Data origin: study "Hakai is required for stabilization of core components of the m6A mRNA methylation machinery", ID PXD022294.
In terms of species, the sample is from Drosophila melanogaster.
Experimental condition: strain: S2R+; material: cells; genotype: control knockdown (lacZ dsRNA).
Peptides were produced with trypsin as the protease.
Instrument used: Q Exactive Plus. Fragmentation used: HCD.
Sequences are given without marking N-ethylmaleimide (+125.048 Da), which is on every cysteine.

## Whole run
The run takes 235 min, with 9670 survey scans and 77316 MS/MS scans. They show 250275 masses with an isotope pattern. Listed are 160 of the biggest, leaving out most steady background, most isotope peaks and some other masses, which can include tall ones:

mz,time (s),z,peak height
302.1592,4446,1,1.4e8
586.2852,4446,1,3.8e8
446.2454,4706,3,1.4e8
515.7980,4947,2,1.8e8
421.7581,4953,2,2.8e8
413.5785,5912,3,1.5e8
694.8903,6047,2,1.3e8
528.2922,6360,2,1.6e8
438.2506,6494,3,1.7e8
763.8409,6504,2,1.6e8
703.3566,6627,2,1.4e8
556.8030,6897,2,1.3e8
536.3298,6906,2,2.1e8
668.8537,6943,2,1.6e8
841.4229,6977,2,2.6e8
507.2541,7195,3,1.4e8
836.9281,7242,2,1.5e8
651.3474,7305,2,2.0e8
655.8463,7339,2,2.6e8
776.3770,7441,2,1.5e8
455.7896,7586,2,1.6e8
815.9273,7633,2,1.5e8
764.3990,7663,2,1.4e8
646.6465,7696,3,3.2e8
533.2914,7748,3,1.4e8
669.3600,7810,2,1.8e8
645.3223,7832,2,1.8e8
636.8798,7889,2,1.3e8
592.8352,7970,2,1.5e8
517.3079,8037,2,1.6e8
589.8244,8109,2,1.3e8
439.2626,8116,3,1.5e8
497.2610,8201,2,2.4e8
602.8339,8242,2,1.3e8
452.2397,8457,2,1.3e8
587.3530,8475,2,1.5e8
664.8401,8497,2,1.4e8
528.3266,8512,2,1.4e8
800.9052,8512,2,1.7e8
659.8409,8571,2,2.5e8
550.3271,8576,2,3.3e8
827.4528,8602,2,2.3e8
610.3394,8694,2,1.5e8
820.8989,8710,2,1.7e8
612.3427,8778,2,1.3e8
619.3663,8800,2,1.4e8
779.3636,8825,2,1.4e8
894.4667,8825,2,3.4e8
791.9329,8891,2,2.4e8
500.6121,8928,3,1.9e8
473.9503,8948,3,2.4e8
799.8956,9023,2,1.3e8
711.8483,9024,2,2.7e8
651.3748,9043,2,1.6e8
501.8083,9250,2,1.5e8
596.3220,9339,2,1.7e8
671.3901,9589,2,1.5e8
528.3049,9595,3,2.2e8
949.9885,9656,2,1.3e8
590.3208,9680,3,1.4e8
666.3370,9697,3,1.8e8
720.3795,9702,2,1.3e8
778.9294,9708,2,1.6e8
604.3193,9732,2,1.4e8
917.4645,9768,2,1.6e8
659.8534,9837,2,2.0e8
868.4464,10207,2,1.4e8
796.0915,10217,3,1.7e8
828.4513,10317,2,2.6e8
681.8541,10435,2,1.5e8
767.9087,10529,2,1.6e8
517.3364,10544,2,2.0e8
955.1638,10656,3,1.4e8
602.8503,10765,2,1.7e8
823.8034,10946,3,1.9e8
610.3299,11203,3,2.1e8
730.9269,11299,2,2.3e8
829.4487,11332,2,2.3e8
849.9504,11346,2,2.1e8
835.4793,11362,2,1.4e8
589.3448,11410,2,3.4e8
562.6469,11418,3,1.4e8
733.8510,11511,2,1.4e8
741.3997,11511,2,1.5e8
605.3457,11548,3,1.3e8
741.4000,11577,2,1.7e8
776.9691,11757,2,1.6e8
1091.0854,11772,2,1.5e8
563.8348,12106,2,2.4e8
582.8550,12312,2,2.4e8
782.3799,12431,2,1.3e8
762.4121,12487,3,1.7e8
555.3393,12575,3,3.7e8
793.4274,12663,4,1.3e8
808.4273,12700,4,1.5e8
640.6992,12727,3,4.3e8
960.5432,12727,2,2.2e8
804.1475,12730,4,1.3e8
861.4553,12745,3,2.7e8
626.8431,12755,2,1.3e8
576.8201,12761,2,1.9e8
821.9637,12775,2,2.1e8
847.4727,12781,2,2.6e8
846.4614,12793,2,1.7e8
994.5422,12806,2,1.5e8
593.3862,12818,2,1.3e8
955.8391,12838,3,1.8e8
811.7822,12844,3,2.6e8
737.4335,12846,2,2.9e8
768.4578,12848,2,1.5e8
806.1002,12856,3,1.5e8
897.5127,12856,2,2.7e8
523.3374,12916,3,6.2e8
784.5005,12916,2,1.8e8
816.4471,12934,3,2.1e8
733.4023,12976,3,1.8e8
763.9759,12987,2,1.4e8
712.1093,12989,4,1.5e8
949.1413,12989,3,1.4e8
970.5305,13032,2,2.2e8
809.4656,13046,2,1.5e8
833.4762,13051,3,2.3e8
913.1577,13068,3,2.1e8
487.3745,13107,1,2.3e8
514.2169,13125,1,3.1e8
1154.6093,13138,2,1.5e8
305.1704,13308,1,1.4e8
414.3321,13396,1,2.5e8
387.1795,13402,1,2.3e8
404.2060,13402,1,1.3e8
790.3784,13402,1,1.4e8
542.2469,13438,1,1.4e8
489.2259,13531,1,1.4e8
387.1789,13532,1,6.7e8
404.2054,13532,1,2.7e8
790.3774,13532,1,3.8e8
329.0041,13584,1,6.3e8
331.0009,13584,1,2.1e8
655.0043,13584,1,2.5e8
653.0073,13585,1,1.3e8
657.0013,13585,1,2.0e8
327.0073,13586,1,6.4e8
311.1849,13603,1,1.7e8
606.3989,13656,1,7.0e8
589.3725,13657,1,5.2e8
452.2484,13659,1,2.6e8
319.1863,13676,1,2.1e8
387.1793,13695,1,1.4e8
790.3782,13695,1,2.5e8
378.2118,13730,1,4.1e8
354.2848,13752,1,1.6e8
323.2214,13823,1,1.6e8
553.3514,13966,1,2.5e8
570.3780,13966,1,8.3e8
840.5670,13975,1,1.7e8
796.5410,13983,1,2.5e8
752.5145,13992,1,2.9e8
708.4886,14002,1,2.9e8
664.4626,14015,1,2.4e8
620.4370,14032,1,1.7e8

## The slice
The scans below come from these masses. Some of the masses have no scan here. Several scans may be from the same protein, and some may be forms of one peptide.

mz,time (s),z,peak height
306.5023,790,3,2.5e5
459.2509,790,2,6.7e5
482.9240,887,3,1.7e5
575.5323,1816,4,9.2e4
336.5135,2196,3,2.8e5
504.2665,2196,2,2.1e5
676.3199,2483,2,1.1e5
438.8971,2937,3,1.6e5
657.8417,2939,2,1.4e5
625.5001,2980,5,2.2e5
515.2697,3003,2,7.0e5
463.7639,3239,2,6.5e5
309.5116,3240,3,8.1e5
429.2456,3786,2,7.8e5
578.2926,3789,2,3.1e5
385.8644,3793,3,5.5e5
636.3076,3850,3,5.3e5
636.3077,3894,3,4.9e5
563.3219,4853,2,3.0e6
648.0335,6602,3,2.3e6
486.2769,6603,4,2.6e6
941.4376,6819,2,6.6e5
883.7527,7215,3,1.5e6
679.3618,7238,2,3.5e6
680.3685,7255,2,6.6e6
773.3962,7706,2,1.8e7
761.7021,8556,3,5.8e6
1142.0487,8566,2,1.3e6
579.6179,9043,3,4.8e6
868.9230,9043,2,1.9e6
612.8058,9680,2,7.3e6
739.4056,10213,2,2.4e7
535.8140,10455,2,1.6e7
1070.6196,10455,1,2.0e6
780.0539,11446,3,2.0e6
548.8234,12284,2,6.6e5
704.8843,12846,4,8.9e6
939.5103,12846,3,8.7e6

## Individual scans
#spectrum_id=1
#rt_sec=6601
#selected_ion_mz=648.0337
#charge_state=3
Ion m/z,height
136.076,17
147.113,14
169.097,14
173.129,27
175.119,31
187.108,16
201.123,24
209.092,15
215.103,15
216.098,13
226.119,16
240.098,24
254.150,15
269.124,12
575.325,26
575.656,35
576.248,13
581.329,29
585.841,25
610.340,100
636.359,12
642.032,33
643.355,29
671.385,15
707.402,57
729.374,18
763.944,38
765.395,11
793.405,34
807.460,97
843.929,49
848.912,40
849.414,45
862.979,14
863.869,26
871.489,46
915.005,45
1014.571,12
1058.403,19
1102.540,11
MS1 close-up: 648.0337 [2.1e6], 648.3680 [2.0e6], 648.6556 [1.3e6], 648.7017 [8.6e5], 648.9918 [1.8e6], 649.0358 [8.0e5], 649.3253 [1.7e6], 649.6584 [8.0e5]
Likeliest peptide: LSQSLKDRPFVALNPTR
Probability correct: 99%
Peaks accounted for:
  173.129 a2
  175.119 y1
  201.123 b2
  216.098 int SQ
  581.329 y15+++
  585.841 y10++
  610.340 y16+++
  636.359 b11++
  642.032 prec-H2O+++
  643.355 y11++
  671.385 y6
  707.402 y12++
  763.944 y13++
  807.460 y14++
  862.979 y15-NH3++
  871.489 y15++
  915.005 y16++
  1014.571 y9

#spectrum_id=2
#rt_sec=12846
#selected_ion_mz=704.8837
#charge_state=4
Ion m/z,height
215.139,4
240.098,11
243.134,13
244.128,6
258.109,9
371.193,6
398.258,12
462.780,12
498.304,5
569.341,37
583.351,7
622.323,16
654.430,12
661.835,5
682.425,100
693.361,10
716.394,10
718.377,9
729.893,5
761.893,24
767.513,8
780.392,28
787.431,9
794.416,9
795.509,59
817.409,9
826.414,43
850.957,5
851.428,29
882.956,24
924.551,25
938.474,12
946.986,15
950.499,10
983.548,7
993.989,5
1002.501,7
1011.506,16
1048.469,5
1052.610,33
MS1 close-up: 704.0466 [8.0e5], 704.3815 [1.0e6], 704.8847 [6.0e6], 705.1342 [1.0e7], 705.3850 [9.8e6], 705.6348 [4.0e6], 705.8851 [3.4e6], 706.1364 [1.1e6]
Likeliest peptide: RVELALIEQLESLEDKVASASM[Oxidation]QLK
Probability correct: 99%
Peaks accounted for:
  215.139 int EL-CO
  240.098 int EQ-H2O
  243.134 int EL
  244.128 int DK
  258.109 int EQ
  371.193 int IEQ
  398.258 b7++
  462.780 b8++
  498.304 b4
  569.341 b5
  583.351 b10++
  622.323 y5
  654.430 a6
  661.835 y12++
  682.425 b6
  693.361 y6
  716.394 y7-CH4SO
  718.377 y13++
  729.893 y14-CH4SO++
  761.893 y14++
  767.513 a7
  780.392 y7
  787.431 y8-CH4SO
  794.416 y15-CH4SO++
  795.509 b7
  817.409 y15-H2O++
  826.414 y15++
  850.957 y16-CH4SO++
  851.428 y8
  882.956 y16++
  924.551 b8
  938.474 y17-NH3++
  946.986 y17++
  950.499 y9
  983.548 b17++
  1002.501 y18-H2O++
  1011.506 y18++
  1052.610 b9

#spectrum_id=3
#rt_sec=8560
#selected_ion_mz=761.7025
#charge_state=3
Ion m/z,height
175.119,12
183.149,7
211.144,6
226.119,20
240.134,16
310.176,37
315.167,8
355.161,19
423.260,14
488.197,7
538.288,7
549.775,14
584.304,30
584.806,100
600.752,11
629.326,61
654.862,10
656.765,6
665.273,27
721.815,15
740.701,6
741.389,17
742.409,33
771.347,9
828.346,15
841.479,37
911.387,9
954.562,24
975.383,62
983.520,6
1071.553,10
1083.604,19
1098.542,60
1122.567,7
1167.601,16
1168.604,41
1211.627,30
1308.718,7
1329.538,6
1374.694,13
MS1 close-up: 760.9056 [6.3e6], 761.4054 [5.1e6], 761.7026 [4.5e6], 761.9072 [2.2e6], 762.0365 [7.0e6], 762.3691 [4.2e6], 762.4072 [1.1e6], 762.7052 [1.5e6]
Likeliest peptide: RPNEDSEM[Oxidation]PQELVIPELDR
Probability correct: 90%
Peaks accounted for:
  175.119 y1
  183.149 int IP-CO
  211.144 int IP
  226.119 int PQ
  315.167 y5++
  355.161 int PQE
  488.197 b8++
  600.752 b10++
  629.326 y5
  654.862 y11++
  656.765 b11-NH3++
  665.273 b11++
  721.815 b12++
  742.409 y6
  771.347 b13++
  828.346 b7
  841.479 y7
  911.387 b8-CH4SO
  954.562 y8
  975.383 b8
  1083.604 y9
  1308.718 y11
  1329.538 b11

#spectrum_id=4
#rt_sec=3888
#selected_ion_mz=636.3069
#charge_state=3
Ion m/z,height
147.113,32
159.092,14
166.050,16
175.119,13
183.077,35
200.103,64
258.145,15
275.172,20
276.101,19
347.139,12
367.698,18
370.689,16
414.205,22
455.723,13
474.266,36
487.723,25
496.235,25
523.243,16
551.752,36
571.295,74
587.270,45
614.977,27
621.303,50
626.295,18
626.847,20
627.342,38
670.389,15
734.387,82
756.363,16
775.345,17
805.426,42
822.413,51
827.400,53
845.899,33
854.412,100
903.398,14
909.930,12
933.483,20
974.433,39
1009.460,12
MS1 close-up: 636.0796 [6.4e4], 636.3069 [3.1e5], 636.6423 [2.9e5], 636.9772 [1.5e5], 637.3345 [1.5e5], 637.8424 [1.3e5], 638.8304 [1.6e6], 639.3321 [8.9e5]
Likeliest peptide: AQAEREAAM[Oxidation]QALM[Oxidation]AQQK
Probability correct: 99%
Peaks accounted for:
  147.113 y1
  183.077 b2-NH3
  200.103 b2
  258.145 y2-NH3
  275.172 y2
  276.101 int M[Oxidation]Q
  347.139 int AM[Oxidation]Q
  367.698 y6++
  414.205 b8++
  474.266 y4
  487.723 b9++
  551.752 b10++
  587.270 b11++
  614.977 prec-CH4SO+++
  621.303 y5
  670.389 y6-CH4SO
  734.387 y6
  756.363 b7
  805.426 y7
  822.413 y15-CH4SO++
  827.400 b8
  845.899 y15-NH3++
  854.412 y15++
  909.930 y16-NH3++
  933.483 y8
  974.433 b9

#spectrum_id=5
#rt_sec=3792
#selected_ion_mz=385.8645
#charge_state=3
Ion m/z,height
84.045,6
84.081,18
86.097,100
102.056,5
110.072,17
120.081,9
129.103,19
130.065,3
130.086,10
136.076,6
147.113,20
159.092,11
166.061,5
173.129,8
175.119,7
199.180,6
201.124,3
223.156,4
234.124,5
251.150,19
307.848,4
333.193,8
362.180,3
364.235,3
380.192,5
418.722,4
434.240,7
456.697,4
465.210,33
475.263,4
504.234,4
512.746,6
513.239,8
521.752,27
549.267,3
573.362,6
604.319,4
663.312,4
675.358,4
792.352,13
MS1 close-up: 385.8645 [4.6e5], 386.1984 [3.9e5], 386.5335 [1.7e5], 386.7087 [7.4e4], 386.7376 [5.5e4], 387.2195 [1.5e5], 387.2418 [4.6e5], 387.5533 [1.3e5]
Likeliest peptide: LLHENDTWK
Probability correct: 99%
Peaks accounted for:
  84.045 imm. E-H2O
  84.081 imm. K-NH3
  86.097 imm. L/I
  102.056 imm. E
  110.072 imm. H
  129.103 y1-H2O
  130.086 y1-NH3
  147.113 y1
  159.092 imm. W
  199.180 a2
  223.156 int LH-CO
  251.150 int LH
  333.193 y2
  364.235 b3
  380.192 prec-NH3+++
  434.240 y3
  456.697 y7-NH3++
  465.210 y7++
  475.263 b4-H2O
  512.746 y8-H2O++
  513.239 y8-NH3++
  521.752 y8++
  549.267 y4
  663.312 y5
  792.352 y6

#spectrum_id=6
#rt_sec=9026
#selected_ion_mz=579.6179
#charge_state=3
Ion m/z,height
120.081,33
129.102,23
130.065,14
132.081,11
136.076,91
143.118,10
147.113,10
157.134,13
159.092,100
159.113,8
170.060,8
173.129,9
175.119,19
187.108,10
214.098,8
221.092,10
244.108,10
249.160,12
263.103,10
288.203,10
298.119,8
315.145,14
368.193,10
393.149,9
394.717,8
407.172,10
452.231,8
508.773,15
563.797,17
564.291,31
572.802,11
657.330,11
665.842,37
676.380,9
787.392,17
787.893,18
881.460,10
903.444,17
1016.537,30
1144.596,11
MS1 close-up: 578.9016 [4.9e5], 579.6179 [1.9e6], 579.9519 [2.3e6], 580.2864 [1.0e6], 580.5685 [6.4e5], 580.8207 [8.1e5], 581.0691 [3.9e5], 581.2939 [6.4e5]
Likeliest peptide: YGWWQLDDEQKLR
Probability correct: 99%
Peaks accounted for:
  136.076 imm. Y
  159.092 imm. W
  175.119 y1
  221.092 b2
  244.108 int GW
  288.203 y2
  315.145 int WQ
  394.717 y6++
  407.172 b3
  452.231 y7++
  508.773 y8++
  563.797 y9-H2O++
  564.291 y9-NH3++
  572.802 y9++
  657.330 y10-NH3++
  665.842 y10++
  787.392 y12++
  787.893 y12++ isotope
  1016.537 y8
  1144.596 y9

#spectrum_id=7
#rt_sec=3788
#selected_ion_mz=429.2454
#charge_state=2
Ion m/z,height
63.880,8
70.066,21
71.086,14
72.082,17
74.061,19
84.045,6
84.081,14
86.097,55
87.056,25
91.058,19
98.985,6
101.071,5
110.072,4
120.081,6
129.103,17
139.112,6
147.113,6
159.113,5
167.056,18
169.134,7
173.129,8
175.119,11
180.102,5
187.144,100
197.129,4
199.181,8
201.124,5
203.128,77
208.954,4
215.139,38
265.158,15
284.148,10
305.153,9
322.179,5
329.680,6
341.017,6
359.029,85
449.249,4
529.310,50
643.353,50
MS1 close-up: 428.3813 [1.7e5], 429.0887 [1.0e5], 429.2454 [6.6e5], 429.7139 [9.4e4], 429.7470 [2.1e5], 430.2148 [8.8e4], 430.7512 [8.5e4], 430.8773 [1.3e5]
Likeliest peptide: TLNPSGLR
Probability correct: 90%
Peaks accounted for:
  70.066 imm. P
  74.061 a1
  86.097 imm. L/I
  87.056 imm. N
  175.119 y1
  187.144 a2
  197.129 b2-H2O
  215.139 b2
  265.158 y5++
  322.179 y6++
  529.310 y5
  643.353 y6

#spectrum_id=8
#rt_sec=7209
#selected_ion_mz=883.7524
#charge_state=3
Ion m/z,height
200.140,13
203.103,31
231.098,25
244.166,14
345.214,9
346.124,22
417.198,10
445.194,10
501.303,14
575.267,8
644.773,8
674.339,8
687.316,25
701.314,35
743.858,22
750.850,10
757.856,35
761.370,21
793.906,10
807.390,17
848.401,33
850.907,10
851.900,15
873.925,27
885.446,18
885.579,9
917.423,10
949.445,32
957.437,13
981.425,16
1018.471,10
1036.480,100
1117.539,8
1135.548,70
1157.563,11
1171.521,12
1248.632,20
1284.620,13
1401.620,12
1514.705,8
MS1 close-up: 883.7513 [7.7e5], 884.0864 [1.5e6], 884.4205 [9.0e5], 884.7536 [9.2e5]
Likeliest peptide: TEDVKKEDDCIIVSTSSVDDTPK
Probability correct: 99%
Peaks accounted for:
  203.103 a2
  231.098 b2
  244.166 y2
  345.214 y3
  346.124 b3
  417.198 a4
  445.194 b4
  575.267 y5
  644.773 b10++
  674.339 y6
  701.314 b11++
  757.856 b12++
  761.370 y7
  807.390 b13++
  848.401 y8
  850.907 b14++
  949.445 y9
  1018.471 y10-H2O
  1036.480 y10
  1117.539 y11-H2O
  1135.548 y11
  1248.632 y12
  1401.620 b11
  1514.705 b12

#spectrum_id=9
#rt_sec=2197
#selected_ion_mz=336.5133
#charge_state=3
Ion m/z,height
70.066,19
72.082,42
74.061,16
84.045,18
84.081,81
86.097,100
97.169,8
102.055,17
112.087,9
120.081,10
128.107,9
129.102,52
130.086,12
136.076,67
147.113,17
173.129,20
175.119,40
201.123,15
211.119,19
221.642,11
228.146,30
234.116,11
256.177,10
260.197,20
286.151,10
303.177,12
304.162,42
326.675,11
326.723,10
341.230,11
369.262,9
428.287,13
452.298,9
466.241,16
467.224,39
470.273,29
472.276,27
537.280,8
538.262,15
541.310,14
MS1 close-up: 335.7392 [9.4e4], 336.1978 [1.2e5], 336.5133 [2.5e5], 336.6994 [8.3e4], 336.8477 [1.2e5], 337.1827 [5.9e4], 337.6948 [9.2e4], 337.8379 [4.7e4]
Likeliest peptide: ARIEAYER
Probability correct: 99%
Peaks accounted for:
  84.045 imm. E-H2O
  86.097 imm. L/I
  102.055 imm. E
  112.087 imm. R-NH3
  136.076 imm. Y
  175.119 y1
  211.119 b2-NH3
  228.146 b2
  234.116 y3++
  286.151 y2-H2O
  304.162 y2
  341.230 b3
  467.224 y3
  470.273 b4
  538.262 y4
  541.310 b5

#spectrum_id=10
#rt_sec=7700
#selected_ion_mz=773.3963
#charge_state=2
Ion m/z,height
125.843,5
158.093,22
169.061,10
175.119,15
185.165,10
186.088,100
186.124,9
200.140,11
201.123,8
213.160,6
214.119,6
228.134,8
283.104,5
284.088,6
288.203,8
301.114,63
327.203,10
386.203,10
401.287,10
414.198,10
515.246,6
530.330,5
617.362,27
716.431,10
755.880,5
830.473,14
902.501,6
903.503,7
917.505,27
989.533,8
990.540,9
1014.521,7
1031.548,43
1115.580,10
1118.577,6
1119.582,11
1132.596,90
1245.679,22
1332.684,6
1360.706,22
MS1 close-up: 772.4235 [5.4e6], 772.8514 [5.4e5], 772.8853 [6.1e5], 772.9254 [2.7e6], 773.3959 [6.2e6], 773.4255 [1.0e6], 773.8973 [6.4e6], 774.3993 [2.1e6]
Likeliest peptide: NADITNSNVSEILR
Probability correct: 99%
Peaks accounted for:
  158.093 a2
  169.061 b2-NH3
  175.119 y1
  186.088 b2
  186.124 int NV-CO
  214.119 int NV
  283.104 b3-H2O
  284.088 b3-NH3
  288.203 y2
  301.114 b3
  386.203 a4
  401.287 y3
  414.198 b4
  515.246 b5
  530.330 y4
  617.362 y5
  716.431 y6
  830.473 y7
  917.505 y8
  1014.521 y9-NH3
  1031.548 y9
  1132.596 y10
  1245.679 y11
  1360.706 y12

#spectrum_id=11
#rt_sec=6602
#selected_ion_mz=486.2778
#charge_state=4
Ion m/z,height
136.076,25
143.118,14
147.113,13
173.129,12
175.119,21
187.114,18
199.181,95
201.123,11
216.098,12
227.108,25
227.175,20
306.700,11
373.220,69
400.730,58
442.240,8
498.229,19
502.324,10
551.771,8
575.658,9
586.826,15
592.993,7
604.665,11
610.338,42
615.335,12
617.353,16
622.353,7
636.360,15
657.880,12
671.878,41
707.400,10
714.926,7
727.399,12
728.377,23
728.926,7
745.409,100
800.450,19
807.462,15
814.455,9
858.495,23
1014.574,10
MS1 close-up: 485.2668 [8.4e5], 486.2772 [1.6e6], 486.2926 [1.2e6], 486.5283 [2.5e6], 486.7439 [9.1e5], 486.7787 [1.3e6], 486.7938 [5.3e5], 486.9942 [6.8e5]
Same neutral mass as scan 1, at another charge and at about the same time. The peaks in common include that scan's b2, b11++, y1, y9, y12++, y14++ and y16+++.
Likeliest peptide: LSQSLKDRPFVALNPTR
Probability correct: 99%
Peaks accounted for:
  173.129 a2
  175.119 y1
  187.114 y3++
  201.123 b2
  373.220 y3
  586.826 b10++
  610.338 y16+++
  636.360 b11++
  671.878 b12++
  707.400 y12++
  807.462 y14++
  1014.574 y9

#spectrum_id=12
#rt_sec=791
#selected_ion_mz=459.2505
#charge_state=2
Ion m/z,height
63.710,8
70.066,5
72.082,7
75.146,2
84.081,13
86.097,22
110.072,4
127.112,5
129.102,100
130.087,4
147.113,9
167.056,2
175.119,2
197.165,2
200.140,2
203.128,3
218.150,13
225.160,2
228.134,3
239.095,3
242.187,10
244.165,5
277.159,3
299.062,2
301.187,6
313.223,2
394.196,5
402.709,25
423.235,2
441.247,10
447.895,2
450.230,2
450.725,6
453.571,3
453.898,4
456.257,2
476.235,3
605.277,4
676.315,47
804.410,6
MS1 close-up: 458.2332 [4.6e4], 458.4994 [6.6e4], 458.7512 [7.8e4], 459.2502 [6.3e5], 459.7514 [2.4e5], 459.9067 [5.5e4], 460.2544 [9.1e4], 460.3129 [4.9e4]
Likeliest peptide: LKAEEEAK
Probability correct: 99%
Peaks accounted for:
  84.081 imm. K-NH3
  86.097 imm. L/I
  129.102 y1-H2O
  130.087 y1-NH3
  147.113 y1
  200.140 y2-H2O
  218.150 y2
  225.160 b2-NH3
  242.187 b2
  313.223 b3
  394.196 y7-NH3++
  402.709 y7++
  476.235 y4
  605.277 y5
  676.315 y6
  804.410 y7

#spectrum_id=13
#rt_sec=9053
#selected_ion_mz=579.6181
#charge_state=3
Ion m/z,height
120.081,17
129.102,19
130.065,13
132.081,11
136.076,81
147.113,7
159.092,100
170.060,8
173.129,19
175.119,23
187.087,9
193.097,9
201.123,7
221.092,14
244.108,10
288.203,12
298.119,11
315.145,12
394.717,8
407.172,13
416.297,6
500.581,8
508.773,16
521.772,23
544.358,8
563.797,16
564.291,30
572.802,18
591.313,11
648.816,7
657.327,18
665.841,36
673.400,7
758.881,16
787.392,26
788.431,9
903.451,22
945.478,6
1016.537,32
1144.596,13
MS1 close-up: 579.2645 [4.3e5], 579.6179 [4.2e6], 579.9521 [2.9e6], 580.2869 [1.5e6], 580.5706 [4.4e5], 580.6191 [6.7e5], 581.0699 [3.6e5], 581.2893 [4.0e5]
The same precursor as scan 6 and at about the same time. The peaks in common include that scan's y2, y6++, y8, y8++, y9, y9++, y10++ and y12++.
Likeliest peptide: YGWWQLDDEQKLR
Probability correct: 99%
Peaks accounted for:
  136.076 imm. Y
  159.092 imm. W
  175.119 y1
  193.097 a2
  221.092 b2
  244.108 int GW
  288.203 y2
  315.145 int WQ
  394.717 y6++
  407.172 b3
  416.297 y3
  508.773 y8++
  544.358 y4
  563.797 y9-H2O++
  564.291 y9-NH3++
  572.802 y9++
  657.327 y10-NH3++
  665.841 y10++
  673.400 y5
  758.881 y11++
  787.392 y12++
  788.431 y6
  903.451 y7
  1016.537 y8
  1144.596 y9

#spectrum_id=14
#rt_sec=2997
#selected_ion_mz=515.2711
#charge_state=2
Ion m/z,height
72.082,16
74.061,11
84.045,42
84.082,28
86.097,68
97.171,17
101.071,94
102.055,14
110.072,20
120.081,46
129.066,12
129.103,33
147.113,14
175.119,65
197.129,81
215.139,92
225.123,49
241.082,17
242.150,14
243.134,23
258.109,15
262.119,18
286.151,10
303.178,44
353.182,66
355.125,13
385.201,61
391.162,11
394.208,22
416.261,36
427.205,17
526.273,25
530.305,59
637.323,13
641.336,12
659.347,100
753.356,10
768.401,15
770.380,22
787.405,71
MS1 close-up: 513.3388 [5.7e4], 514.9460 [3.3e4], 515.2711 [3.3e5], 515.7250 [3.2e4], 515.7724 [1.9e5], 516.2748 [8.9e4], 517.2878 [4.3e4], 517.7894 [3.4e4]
Likeliest peptide: ELQENLQR
Probability correct: 99%
Peaks accounted for:
  84.045 imm. E-H2O
  86.097 imm. L/I
  101.071 imm. Q
  102.055 a1
  175.119 y1
  215.139 a2
  225.123 b2-H2O
  242.150 int LQ
  243.134 b2
  258.109 int QE
  286.151 y2-NH3
  303.178 y2
  353.182 b3-H2O
  385.201 y6-H2O++
  394.208 y6++
  416.261 y3
  530.305 y4
  641.336 y5-H2O
  659.347 y5
  770.380 y6-NH3
  787.405 y6
Probable co-eluting peptide: FNEIVHDR/2 at m/z 515.26, with b2 262.119, b3 391.162, y3 427.205, y4 526.273, y6 768.401

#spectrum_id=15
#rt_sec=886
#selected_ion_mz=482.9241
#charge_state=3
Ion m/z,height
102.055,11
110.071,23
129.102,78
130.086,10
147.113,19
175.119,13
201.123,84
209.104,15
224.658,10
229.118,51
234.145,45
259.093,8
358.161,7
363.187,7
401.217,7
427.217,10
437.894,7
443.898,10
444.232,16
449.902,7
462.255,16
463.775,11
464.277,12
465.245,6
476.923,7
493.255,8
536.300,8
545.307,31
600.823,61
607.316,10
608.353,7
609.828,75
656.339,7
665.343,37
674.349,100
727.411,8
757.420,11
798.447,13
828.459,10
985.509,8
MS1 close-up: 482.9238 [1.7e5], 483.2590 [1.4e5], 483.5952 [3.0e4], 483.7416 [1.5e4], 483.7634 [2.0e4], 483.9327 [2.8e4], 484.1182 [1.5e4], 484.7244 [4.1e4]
Likeliest peptide: VEEYKAHKVESK
Probability correct: 99%
Peaks accounted for:
  102.055 imm. E
  110.071 imm. H
  129.102 y1-H2O
  130.086 y1-NH3
  147.113 y1
  201.123 a2
  209.104 int AH
  229.118 b2
  234.145 y2
  259.093 int EE
  358.161 b3
  363.187 y3
  449.902 y11+++
  462.255 y4
  463.775 y8++
  464.277 y8++ isotope
  476.923 prec-H2O+++
  493.255 b8++
  536.300 y9-H2O++
  545.307 y9++
  600.823 y10-H2O++
  607.316 b10++
  609.828 y10++
  665.343 y11-H2O++
  674.349 y11++
  727.411 y6
  798.447 y7
  985.509 b8

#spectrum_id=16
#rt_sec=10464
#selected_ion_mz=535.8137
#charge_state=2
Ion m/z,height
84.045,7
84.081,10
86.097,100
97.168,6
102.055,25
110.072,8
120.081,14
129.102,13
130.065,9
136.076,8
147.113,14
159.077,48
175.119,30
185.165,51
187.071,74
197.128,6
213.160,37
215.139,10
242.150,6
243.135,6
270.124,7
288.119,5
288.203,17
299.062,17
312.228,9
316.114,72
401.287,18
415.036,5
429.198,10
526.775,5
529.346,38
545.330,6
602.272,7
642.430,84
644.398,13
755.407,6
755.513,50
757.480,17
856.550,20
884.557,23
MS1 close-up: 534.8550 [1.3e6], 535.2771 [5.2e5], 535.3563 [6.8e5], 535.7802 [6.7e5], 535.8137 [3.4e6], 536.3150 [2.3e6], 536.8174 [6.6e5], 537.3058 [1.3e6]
Likeliest peptide: DAEILQLIR
Probability correct: 99%
Peaks accounted for:
  84.045 imm. E-H2O
  86.097 imm. L/I
  102.055 imm. E
  159.077 a2
  175.119 y1
  187.071 b2
  215.139 int EI-CO
  242.150 int LQ
  243.135 int EI
  288.119 a3
  288.203 y2
  316.114 b3
  401.287 y3
  429.198 b4
  529.346 y4
  642.430 y5
  755.513 y6
  884.557 y7

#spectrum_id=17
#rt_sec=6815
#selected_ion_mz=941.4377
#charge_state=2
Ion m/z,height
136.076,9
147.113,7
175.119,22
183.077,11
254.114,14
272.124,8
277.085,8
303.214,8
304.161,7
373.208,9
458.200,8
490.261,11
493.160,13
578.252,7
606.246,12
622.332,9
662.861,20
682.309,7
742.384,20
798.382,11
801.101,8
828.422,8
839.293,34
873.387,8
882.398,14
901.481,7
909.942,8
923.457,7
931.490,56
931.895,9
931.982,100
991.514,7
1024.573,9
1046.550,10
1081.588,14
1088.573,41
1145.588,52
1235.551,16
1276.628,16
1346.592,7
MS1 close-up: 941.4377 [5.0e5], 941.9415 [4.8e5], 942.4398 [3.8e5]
Likeliest peptide: SEM[Oxidation]ELMGPPPTTM[Oxidation]ISTK
Probability correct: 90%
Peaks accounted for:
  147.113 y1
  493.160 b4
  578.252 a5
  606.246 b5
  991.514 y9
  1024.573 y10-CH4SO
  1081.588 y11-CH4SO
  1088.573 y10
  1145.588 y11
  1276.628 y12

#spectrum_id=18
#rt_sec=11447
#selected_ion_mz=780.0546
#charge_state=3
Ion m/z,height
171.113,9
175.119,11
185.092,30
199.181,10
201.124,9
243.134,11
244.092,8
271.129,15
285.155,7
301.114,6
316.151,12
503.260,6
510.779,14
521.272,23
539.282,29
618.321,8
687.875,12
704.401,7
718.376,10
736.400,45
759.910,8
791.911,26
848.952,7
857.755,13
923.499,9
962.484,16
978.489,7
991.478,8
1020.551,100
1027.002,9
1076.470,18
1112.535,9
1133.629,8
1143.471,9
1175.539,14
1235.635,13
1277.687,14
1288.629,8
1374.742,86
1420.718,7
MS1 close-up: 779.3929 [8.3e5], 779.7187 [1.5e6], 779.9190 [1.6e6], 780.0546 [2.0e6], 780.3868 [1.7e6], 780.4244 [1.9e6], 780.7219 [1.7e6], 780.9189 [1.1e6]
Likeliest peptide: LGNECIFSLSGLDEKQM[Oxidation]LAK via the M+1 peak
Probability correct: 90%
Peaks accounted for:
  171.113 b2
  201.124 y2-NH3
  285.155 b3
  618.321 y11++
  718.376 y13++
  759.910 y14-CH4SO++
  791.911 y14++
  962.484 y16++
  978.489 y8
  1027.002 y17++
  1112.535 y19++
  1235.635 y11

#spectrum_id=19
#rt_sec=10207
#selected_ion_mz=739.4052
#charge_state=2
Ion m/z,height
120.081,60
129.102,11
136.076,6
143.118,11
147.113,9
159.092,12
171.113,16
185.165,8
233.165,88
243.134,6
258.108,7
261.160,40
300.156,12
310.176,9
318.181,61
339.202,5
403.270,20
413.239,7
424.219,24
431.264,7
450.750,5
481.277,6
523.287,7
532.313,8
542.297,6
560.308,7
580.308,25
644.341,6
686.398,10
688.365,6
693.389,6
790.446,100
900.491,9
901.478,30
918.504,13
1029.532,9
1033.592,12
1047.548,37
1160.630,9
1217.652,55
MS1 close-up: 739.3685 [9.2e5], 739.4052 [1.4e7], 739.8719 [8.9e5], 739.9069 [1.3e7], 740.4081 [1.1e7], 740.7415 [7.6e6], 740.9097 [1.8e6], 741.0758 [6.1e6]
Likeliest peptide: FLGLEQPLGVNYK
Probability correct: 99%
Peaks accounted for:
  120.081 imm. F
  129.102 y1-H2O
  136.076 imm. Y
  143.118 int LG-CO
  147.113 y1
  171.113 int LG
  233.165 a2
  243.134 int LE
  258.108 int EQ
  261.160 b2
  300.156 int GLE
  310.176 y2
  318.181 b3
  339.202 int QPL
  403.270 a4
  413.239 int LGLE
  424.219 y3
  431.264 b4
  481.277 int PLGVN
  523.287 y4
  532.313 a5
  542.297 b5-H2O
  560.308 b5
  580.308 y5
  644.341 int PLGVNY
  688.365 b6
  693.389 y6
  790.446 y7
  901.478 y8-NH3
  918.504 y8
  1029.532 y9-H2O
  1047.548 y9
  1160.630 y10
  1217.652 y11

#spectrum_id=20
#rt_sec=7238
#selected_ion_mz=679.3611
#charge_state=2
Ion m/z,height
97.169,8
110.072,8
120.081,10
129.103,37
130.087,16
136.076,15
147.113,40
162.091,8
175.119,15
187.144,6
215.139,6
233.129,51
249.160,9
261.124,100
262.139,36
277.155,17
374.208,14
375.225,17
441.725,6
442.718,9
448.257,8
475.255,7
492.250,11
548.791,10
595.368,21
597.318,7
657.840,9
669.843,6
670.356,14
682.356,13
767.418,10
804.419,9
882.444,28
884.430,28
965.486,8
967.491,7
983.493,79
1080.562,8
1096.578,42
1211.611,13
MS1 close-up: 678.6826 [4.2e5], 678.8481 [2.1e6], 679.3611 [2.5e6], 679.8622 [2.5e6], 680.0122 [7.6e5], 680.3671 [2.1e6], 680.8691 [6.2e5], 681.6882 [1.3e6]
Likeliest peptide: IYLYATATGEVR via the M+1 peak
Probability correct: 65%
Peaks accounted for:
  136.076 imm. Y
  175.119 y1
  249.160 a2
  277.155 b2
  670.356 prec-NH3++
  804.419 y8
  967.491 y9
  1080.562 y10

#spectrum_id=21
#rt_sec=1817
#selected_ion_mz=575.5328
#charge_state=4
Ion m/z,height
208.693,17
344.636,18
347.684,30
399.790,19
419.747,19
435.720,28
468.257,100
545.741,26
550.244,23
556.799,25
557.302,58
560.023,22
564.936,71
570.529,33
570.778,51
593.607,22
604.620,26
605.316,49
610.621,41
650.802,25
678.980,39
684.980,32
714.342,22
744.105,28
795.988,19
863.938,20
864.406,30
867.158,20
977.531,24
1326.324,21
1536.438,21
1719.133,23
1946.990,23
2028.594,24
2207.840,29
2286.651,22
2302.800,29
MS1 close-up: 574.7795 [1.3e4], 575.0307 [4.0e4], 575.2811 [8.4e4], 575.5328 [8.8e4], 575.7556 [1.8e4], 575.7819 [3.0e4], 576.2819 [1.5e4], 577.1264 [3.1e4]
Likeliest peptide: RVPDHHQLDSDTTTHSHSVK via the M+2 peak
Probability correct: 90%
Peaks accounted for:
  347.684 y6++
  435.720 b7++
  468.257 b4
  557.302 y5
  564.936 y15+++
  570.529 prec-H2O++++
  570.778 prec-NH3++++
  605.316 b5
  610.621 y16+++
  650.802 b11++
  714.342 y13++

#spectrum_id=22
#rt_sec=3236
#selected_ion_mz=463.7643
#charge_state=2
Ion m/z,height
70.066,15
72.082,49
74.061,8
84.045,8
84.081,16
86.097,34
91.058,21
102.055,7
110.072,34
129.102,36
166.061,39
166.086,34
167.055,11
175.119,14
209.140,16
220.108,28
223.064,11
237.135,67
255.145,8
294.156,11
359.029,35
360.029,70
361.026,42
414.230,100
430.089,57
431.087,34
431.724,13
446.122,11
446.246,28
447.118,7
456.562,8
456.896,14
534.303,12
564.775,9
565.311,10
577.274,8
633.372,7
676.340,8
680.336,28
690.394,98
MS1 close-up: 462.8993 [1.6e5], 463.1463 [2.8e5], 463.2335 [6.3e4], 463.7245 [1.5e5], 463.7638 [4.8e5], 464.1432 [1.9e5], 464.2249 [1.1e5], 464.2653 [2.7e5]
Likeliest peptide: VHGVYVPR
Probability correct: 99%
Peaks accounted for:
  70.066 imm. P
  72.082 imm. V
  110.072 imm. H
  175.119 y1
  209.140 a2
  237.135 b2
  255.145 y2-NH3
  294.156 b3
  414.230 y7++
  534.303 y4
  633.372 y5
  690.394 y6

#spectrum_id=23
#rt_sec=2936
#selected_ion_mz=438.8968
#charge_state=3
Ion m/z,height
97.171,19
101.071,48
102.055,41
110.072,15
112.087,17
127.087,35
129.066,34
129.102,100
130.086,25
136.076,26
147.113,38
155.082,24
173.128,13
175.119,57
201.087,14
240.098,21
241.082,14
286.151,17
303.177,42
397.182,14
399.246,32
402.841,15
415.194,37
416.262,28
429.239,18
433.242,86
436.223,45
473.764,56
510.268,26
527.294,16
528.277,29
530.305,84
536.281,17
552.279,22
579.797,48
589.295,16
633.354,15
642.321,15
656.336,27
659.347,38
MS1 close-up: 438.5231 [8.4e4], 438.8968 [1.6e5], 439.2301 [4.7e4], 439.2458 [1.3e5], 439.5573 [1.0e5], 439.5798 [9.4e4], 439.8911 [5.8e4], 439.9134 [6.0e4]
Compared with scan 14, this peptide measures about 285.14 Da heavier. The peaks in common include scan 14's y1, y2, y3, y4 and y5. Shifted by that mass: that scan's b2 to 528.277 (b4 here).
Likeliest peptide: ERELQENLQR
Probability correct: 99%
Peaks accounted for:
  101.071 imm. Q
  102.055 a1
  112.087 imm. R-NH3
  175.119 y1
  286.151 b2
  303.177 y2
  397.182 b3-H2O
  415.194 b3
  416.262 y3
  510.268 b4-H2O
  527.294 int RELQ
  528.277 b4
  530.305 y4
  642.321 y5-NH3
  656.336 b5
  659.347 y5

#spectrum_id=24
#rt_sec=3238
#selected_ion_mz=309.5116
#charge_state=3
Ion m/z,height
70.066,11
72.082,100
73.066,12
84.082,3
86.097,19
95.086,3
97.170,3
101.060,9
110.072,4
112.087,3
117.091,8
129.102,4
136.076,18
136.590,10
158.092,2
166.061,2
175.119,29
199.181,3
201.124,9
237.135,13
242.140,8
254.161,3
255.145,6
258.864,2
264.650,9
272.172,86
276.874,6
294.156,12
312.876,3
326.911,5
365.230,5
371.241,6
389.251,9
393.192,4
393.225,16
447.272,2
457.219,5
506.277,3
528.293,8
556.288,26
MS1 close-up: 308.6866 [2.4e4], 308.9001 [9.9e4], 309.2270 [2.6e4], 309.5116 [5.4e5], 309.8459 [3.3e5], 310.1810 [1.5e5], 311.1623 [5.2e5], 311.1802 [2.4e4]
The same neutral mass as scan 22, in a different charge state and at about the same time. Recurring here: that scan's b2, b3 and y1.
Likeliest peptide: VHGVYVPR
Probability correct: 99%
Peaks accounted for:
  70.066 imm. P
  72.082 imm. V
  110.072 imm. H
  112.087 imm. R-NH3
  136.076 imm. Y
  136.590 y2++
  158.092 y1-NH3
  175.119 y1
  237.135 b2
  254.161 y2-H2O
  255.145 y2-NH3
  272.172 y2
  294.156 b3
  365.230 a4
  371.241 y3
  393.225 b4
  457.219 int HGVY
  528.293 a5
  556.288 b5

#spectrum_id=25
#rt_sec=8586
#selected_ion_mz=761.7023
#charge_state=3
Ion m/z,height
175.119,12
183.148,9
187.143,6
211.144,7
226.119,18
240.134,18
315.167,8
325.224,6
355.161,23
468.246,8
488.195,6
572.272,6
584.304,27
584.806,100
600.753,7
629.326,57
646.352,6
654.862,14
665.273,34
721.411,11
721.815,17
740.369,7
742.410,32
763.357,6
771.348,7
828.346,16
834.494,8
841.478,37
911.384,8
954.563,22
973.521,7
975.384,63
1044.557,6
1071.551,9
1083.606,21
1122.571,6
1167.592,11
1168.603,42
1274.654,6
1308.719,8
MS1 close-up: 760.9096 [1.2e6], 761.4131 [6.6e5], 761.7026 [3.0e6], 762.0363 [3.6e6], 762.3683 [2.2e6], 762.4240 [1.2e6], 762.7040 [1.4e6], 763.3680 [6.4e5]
Same precursor as scan 3 and at about the same time. Recurring here: that scan's y5, y5++, y6, y7, y8, y9, y11 and y11++.
Likeliest peptide: RPNEDSEM[Oxidation]PQELVIPELDR
Probability correct: 90%
Peaks accounted for:
  175.119 y1
  183.148 int IP-CO
  211.144 int IP
  226.119 int PQ
  315.167 y5++
  355.161 int PQE
  468.246 int PQEL
  488.195 b8++
  600.753 b10++
  629.326 y5
  646.352 y11-NH3++
  654.862 y11++
  665.273 b11++
  721.815 b12++
  740.369 prec-CH4SO+++
  742.410 y6
  771.348 b13++
  828.346 b7
  841.478 y7
  911.384 b8-CH4SO
  954.563 y8
  975.384 b8
  1083.606 y9
  1308.719 y11

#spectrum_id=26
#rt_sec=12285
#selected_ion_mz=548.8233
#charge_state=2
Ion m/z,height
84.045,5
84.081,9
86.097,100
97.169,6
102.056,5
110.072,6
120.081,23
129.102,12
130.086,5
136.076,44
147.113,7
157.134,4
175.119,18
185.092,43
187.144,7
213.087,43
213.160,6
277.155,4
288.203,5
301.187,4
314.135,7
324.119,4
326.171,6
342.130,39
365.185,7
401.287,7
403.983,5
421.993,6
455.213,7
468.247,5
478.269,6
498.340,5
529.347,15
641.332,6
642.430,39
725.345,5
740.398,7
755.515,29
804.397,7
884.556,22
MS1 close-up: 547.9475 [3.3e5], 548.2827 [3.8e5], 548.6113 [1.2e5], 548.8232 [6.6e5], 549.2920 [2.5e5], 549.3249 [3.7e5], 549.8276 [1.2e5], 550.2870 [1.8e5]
Against scan 16, this peptide measures about 26.02 Da heavier. Shared peaks include scan 16's y1, y2, y3, y4, y5, y6 and y7. Moved by the same mass: that scan's b2 to 213.087, b3 to 342.130, b4 to 455.213.
Likeliest peptide: [Delta:H(2)C(2)]-DAEILQLIR
Probability correct: 80%
Peaks accounted for:
  84.045 imm. E-H2O
  86.097 imm. L/I
  102.056 imm. E
  175.119 y1
  185.092 a2
  213.087 b2
  288.203 y2
  314.135 a3
  324.119 b3-H2O
  342.130 b3
  401.287 y3
  455.213 b4
  529.347 y4
  642.430 y5
  755.515 y6
  884.556 y7

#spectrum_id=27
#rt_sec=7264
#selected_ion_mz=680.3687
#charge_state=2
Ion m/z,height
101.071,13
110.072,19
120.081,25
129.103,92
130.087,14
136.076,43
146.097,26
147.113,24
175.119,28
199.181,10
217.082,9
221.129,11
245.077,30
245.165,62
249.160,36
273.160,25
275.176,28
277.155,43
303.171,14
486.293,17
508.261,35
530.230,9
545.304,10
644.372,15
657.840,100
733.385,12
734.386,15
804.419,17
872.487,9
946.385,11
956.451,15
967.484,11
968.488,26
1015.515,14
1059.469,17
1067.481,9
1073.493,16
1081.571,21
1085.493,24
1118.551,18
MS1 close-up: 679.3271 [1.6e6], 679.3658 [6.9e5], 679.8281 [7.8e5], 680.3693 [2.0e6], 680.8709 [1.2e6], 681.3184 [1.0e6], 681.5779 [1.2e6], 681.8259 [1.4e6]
Likeliest peptide: IYLYATATGEVR via the M+3 peak
Probability correct: 85%
Peaks accounted for:
  136.076 imm. Y
  175.119 y1
  249.160 a2
  277.155 b2
  733.385 y7
  734.386 y7 isotope
  804.419 y8
  967.484 y9
  968.488 y9 isotope

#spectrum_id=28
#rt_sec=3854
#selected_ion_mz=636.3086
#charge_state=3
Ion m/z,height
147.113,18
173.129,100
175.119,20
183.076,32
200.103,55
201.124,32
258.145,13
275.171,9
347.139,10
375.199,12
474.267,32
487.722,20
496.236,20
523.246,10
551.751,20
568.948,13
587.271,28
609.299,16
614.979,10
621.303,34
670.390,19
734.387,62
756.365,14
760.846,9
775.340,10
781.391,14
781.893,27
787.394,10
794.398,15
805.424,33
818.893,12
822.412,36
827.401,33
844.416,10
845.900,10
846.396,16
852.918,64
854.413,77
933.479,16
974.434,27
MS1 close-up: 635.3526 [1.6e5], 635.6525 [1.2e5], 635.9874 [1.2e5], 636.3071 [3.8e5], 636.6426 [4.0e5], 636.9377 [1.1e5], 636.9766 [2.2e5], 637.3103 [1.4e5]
Same precursor as scan 4. The peaks in common include scan 4's y1, y2, y4, y5, y6, y7, y8 and y15++.
Likeliest peptide: AQAEREAAM[Oxidation]QALM[Oxidation]AQQK
Probability correct: 99%
Peaks accounted for:
  147.113 y1
  183.076 b2-NH3
  200.103 b2
  258.145 y2-NH3
  275.171 y2
  347.139 int AM[Oxidation]Q
  474.267 y4
  487.722 b9++
  551.751 b10++
  587.271 b11++
  614.979 prec-CH4SO+++
  621.303 y5
  670.390 y6-CH4SO
  734.387 y6
  756.365 b7
  805.424 y7
  818.893 y14++
  822.412 y15-CH4SO++
  827.401 b8
  845.900 y15-NH3++
  846.396 y15-NH3++ isotope
  854.413 y15++
  933.479 y8
  974.434 b9

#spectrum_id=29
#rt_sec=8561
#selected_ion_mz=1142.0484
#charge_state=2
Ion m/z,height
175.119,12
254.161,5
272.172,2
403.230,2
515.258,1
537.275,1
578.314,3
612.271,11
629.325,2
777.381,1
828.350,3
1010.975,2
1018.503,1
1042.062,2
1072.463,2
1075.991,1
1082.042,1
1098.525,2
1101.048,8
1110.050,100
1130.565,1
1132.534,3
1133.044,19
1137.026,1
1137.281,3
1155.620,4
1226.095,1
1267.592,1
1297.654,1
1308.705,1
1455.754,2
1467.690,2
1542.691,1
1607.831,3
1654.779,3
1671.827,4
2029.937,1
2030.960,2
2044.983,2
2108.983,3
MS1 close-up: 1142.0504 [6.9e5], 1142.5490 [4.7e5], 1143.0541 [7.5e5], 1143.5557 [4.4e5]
The same neutral mass as scan 25, in a different charge state and at about the same time. Shared peaks include that scan's b7, y1, y5 and y11.
Likeliest peptide: RPNEDSEM[Oxidation]PQELVIPELDR
Probability correct: 90%
Peaks accounted for:
  175.119 y1
  254.161 b2
  403.230 y3
  612.271 b5
  629.325 y5
  828.350 b7
  1110.050 prec-CH4SO++
  1133.044 prec-H2O++
  1308.705 y11
  1455.754 y12
  1607.831 y14-CH4SO
  1654.779 b14
  1671.827 y14
  2029.937 y17
  2044.983 b18-CH4SO
  2108.983 b18

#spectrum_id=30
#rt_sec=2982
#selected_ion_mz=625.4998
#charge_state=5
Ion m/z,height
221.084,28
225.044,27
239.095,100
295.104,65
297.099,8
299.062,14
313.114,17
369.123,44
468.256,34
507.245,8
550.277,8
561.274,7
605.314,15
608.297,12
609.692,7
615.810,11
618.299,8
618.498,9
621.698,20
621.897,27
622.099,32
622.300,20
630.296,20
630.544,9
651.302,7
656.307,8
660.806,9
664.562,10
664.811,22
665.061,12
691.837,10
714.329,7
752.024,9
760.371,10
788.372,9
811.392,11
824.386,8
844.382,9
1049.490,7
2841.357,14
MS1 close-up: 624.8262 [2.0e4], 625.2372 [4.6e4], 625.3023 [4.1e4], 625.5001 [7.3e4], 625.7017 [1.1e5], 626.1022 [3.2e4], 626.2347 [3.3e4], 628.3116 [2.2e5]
Likeliest peptide: RVPDHHQLDSDTTTHSHSVKNQEYYK via the M+1 peak
Probability correct: 55%
Peaks accounted for:
  468.256 b4
  507.245 y12+++
  605.314 b5
  608.297 y15+++
  621.698 prec-H2O^5
  621.897 prec-NH3^5
  622.099 prec-NH3^5 isotope
  622.300 prec-NH3^5 2nd isotope
  691.837 y11++
  760.371 y12++
  844.382 y6

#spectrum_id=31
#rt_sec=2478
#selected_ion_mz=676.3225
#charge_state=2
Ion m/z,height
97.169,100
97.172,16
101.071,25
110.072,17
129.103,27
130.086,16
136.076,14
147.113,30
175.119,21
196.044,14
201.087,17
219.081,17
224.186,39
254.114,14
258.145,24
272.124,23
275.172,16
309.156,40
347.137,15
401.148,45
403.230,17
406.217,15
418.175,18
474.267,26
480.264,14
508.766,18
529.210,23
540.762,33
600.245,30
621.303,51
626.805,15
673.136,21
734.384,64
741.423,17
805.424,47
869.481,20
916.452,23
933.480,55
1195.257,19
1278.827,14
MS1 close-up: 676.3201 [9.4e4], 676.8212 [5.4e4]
Compared with scan 4, the neutral mass is about 555.27 Da lighter. Shared peaks include scan 4's y1, y2, y4, y5, y6, y7 and y8. Moved by the same mass: scan 4's b8 to 272.124 (b3 here).
Likeliest peptide: EAAM[Oxidation]QALM[Oxidation]AQQK
Probability correct: 99%
Peaks accounted for:
  101.071 imm. Q
  129.103 y1-H2O
  130.086 y1-NH3
  147.113 y1
  201.087 b2
  219.081 int AM[Oxidation]
  254.114 b3-H2O
  258.145 y2-NH3
  272.124 b3
  275.172 y2
  347.137 int AM[Oxidation]Q
  401.148 b4-H2O
  403.230 y3
  418.175 int AAM[Oxidation]Q
  474.267 y4
  508.766 y9-CH4SO++
  529.210 b5-H2O
  540.762 y9++
  600.245 b6-H2O
  621.303 y5
  734.384 y6
  741.423 y7-CH4SO
  805.424 y7
  869.481 y8-CH4SO
  916.452 y8-NH3
  933.480 y8

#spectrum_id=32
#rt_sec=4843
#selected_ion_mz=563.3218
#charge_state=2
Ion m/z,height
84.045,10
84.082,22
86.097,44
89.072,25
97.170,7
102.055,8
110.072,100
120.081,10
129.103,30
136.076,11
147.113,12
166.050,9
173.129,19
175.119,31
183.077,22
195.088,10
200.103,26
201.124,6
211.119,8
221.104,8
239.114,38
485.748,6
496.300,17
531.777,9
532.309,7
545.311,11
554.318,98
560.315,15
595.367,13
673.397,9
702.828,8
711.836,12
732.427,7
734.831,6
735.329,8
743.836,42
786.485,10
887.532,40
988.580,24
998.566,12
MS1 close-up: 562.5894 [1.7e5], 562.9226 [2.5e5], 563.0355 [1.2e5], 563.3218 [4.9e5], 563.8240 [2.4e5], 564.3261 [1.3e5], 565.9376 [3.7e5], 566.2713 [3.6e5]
Likeliest peptide: HTTLLGQSLR
Probability correct: 99%
Peaks accounted for:
  84.045 imm. Q-NH3
  86.097 imm. L/I
  110.072 imm. H
  173.129 int SL-CO
  175.119 y1
  201.124 int SL
  211.119 a2
  221.104 b2-H2O
  239.114 b2
  554.318 prec-H2O++
  560.315 y5
  673.397 y6
  786.485 y7
  887.532 y8
  988.580 y9

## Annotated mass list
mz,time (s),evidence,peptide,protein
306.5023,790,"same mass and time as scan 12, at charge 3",LKAEEEAK,tou
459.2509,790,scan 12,LKAEEEAK,tou
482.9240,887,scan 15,VEEYKAHKVESK,tou
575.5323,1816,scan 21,RVPDHHQLDSDTTTHSHSVK via the M+2 peak,tou
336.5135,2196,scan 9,ARIEAYER,tou
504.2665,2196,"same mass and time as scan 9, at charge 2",ARIEAYER,tou
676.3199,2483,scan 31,EAAM[Oxidation]QALM[Oxidation]AQQK,tou
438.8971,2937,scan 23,ERELQENLQR,tou
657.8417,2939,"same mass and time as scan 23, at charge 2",ERELQENLQR,tou
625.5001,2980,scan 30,RVPDHHQLDSDTTTHSHSVKNQEYYK via the M+1 peak (uncertain),"tou, if the peptide is right"
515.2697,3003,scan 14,ELQENLQR,tou
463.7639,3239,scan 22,VHGVYVPR,tou
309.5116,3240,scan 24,VHGVYVPR,tou
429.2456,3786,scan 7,TLNPSGLR,tou
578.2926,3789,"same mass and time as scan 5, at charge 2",LLHENDTWK,tou
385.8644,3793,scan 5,LLHENDTWK,tou
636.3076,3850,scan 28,AQAEREAAM[Oxidation]QALM[Oxidation]AQQK,tou
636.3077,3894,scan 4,AQAEREAAM[Oxidation]QALM[Oxidation]AQQK,tou
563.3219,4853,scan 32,HTTLLGQSLR,tou
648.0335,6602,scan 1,LSQSLKDRPFVALNPTR,tou
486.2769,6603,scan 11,LSQSLKDRPFVALNPTR,tou
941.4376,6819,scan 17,SEM[Oxidation]ELMGPPPTTM[Oxidation]ISTK,tou
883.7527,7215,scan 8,TEDVKKEDDCIIVSTSSVDDTPK,tou
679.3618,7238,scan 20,IYLYATATGEVR via the M+1 peak (uncertain),"tou, if the peptide is right"
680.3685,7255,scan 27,IYLYATATGEVR via the M+3 peak,tou
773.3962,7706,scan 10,NADITNSNVSEILR,tou
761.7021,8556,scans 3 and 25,RPNEDSEM[Oxidation]PQELVIPELDR,tou
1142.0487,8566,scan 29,RPNEDSEM[Oxidation]PQELVIPELDR,tou
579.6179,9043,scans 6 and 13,YGWWQLDDEQKLR,tou
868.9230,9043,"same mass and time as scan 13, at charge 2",YGWWQLDDEQKLR,tou
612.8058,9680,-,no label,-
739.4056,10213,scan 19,FLGLEQPLGVNYK,tou
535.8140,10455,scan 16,DAEILQLIR,tou
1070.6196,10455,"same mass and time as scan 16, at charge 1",DAEILQLIR,tou
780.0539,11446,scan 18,LGNECIFSLSGLDEKQM[Oxidation]LAK via the M+1 peak,tou
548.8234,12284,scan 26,[Delta:H(2)C(2)]-DAEILQLIR (uncertain),"tou, if the peptide is right"
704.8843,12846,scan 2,RVELALIEQLESLEDKVASASM[Oxidation]QLK,tou
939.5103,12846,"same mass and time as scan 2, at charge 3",RVELALIEQLESLEDKVASASM[Oxidation]QLK,tou

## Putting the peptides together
- Scans 1, 2, 3, 4, 5, 6, 7, 8, 9, 10, 11, 12, 13, 14, 15, 16, 17, 18, 19, 21, 22, 23, 24, 25, 27, 28, 29, 31 and 32: 23 peptides of Toutatis, isoform E (tou, A8DYA3). These scans cover residues 1219-1246, 1326-1361, 1375-1394, 1401-1426, 1480-1504, 1510-1517, 1850-1866, 1927-1949, 2019-2050, 2177-2184, 2188-2200, 2205-2235 and 2262-2286 of its 3131 residues. Scans 20, 26 and 30 may belong here too.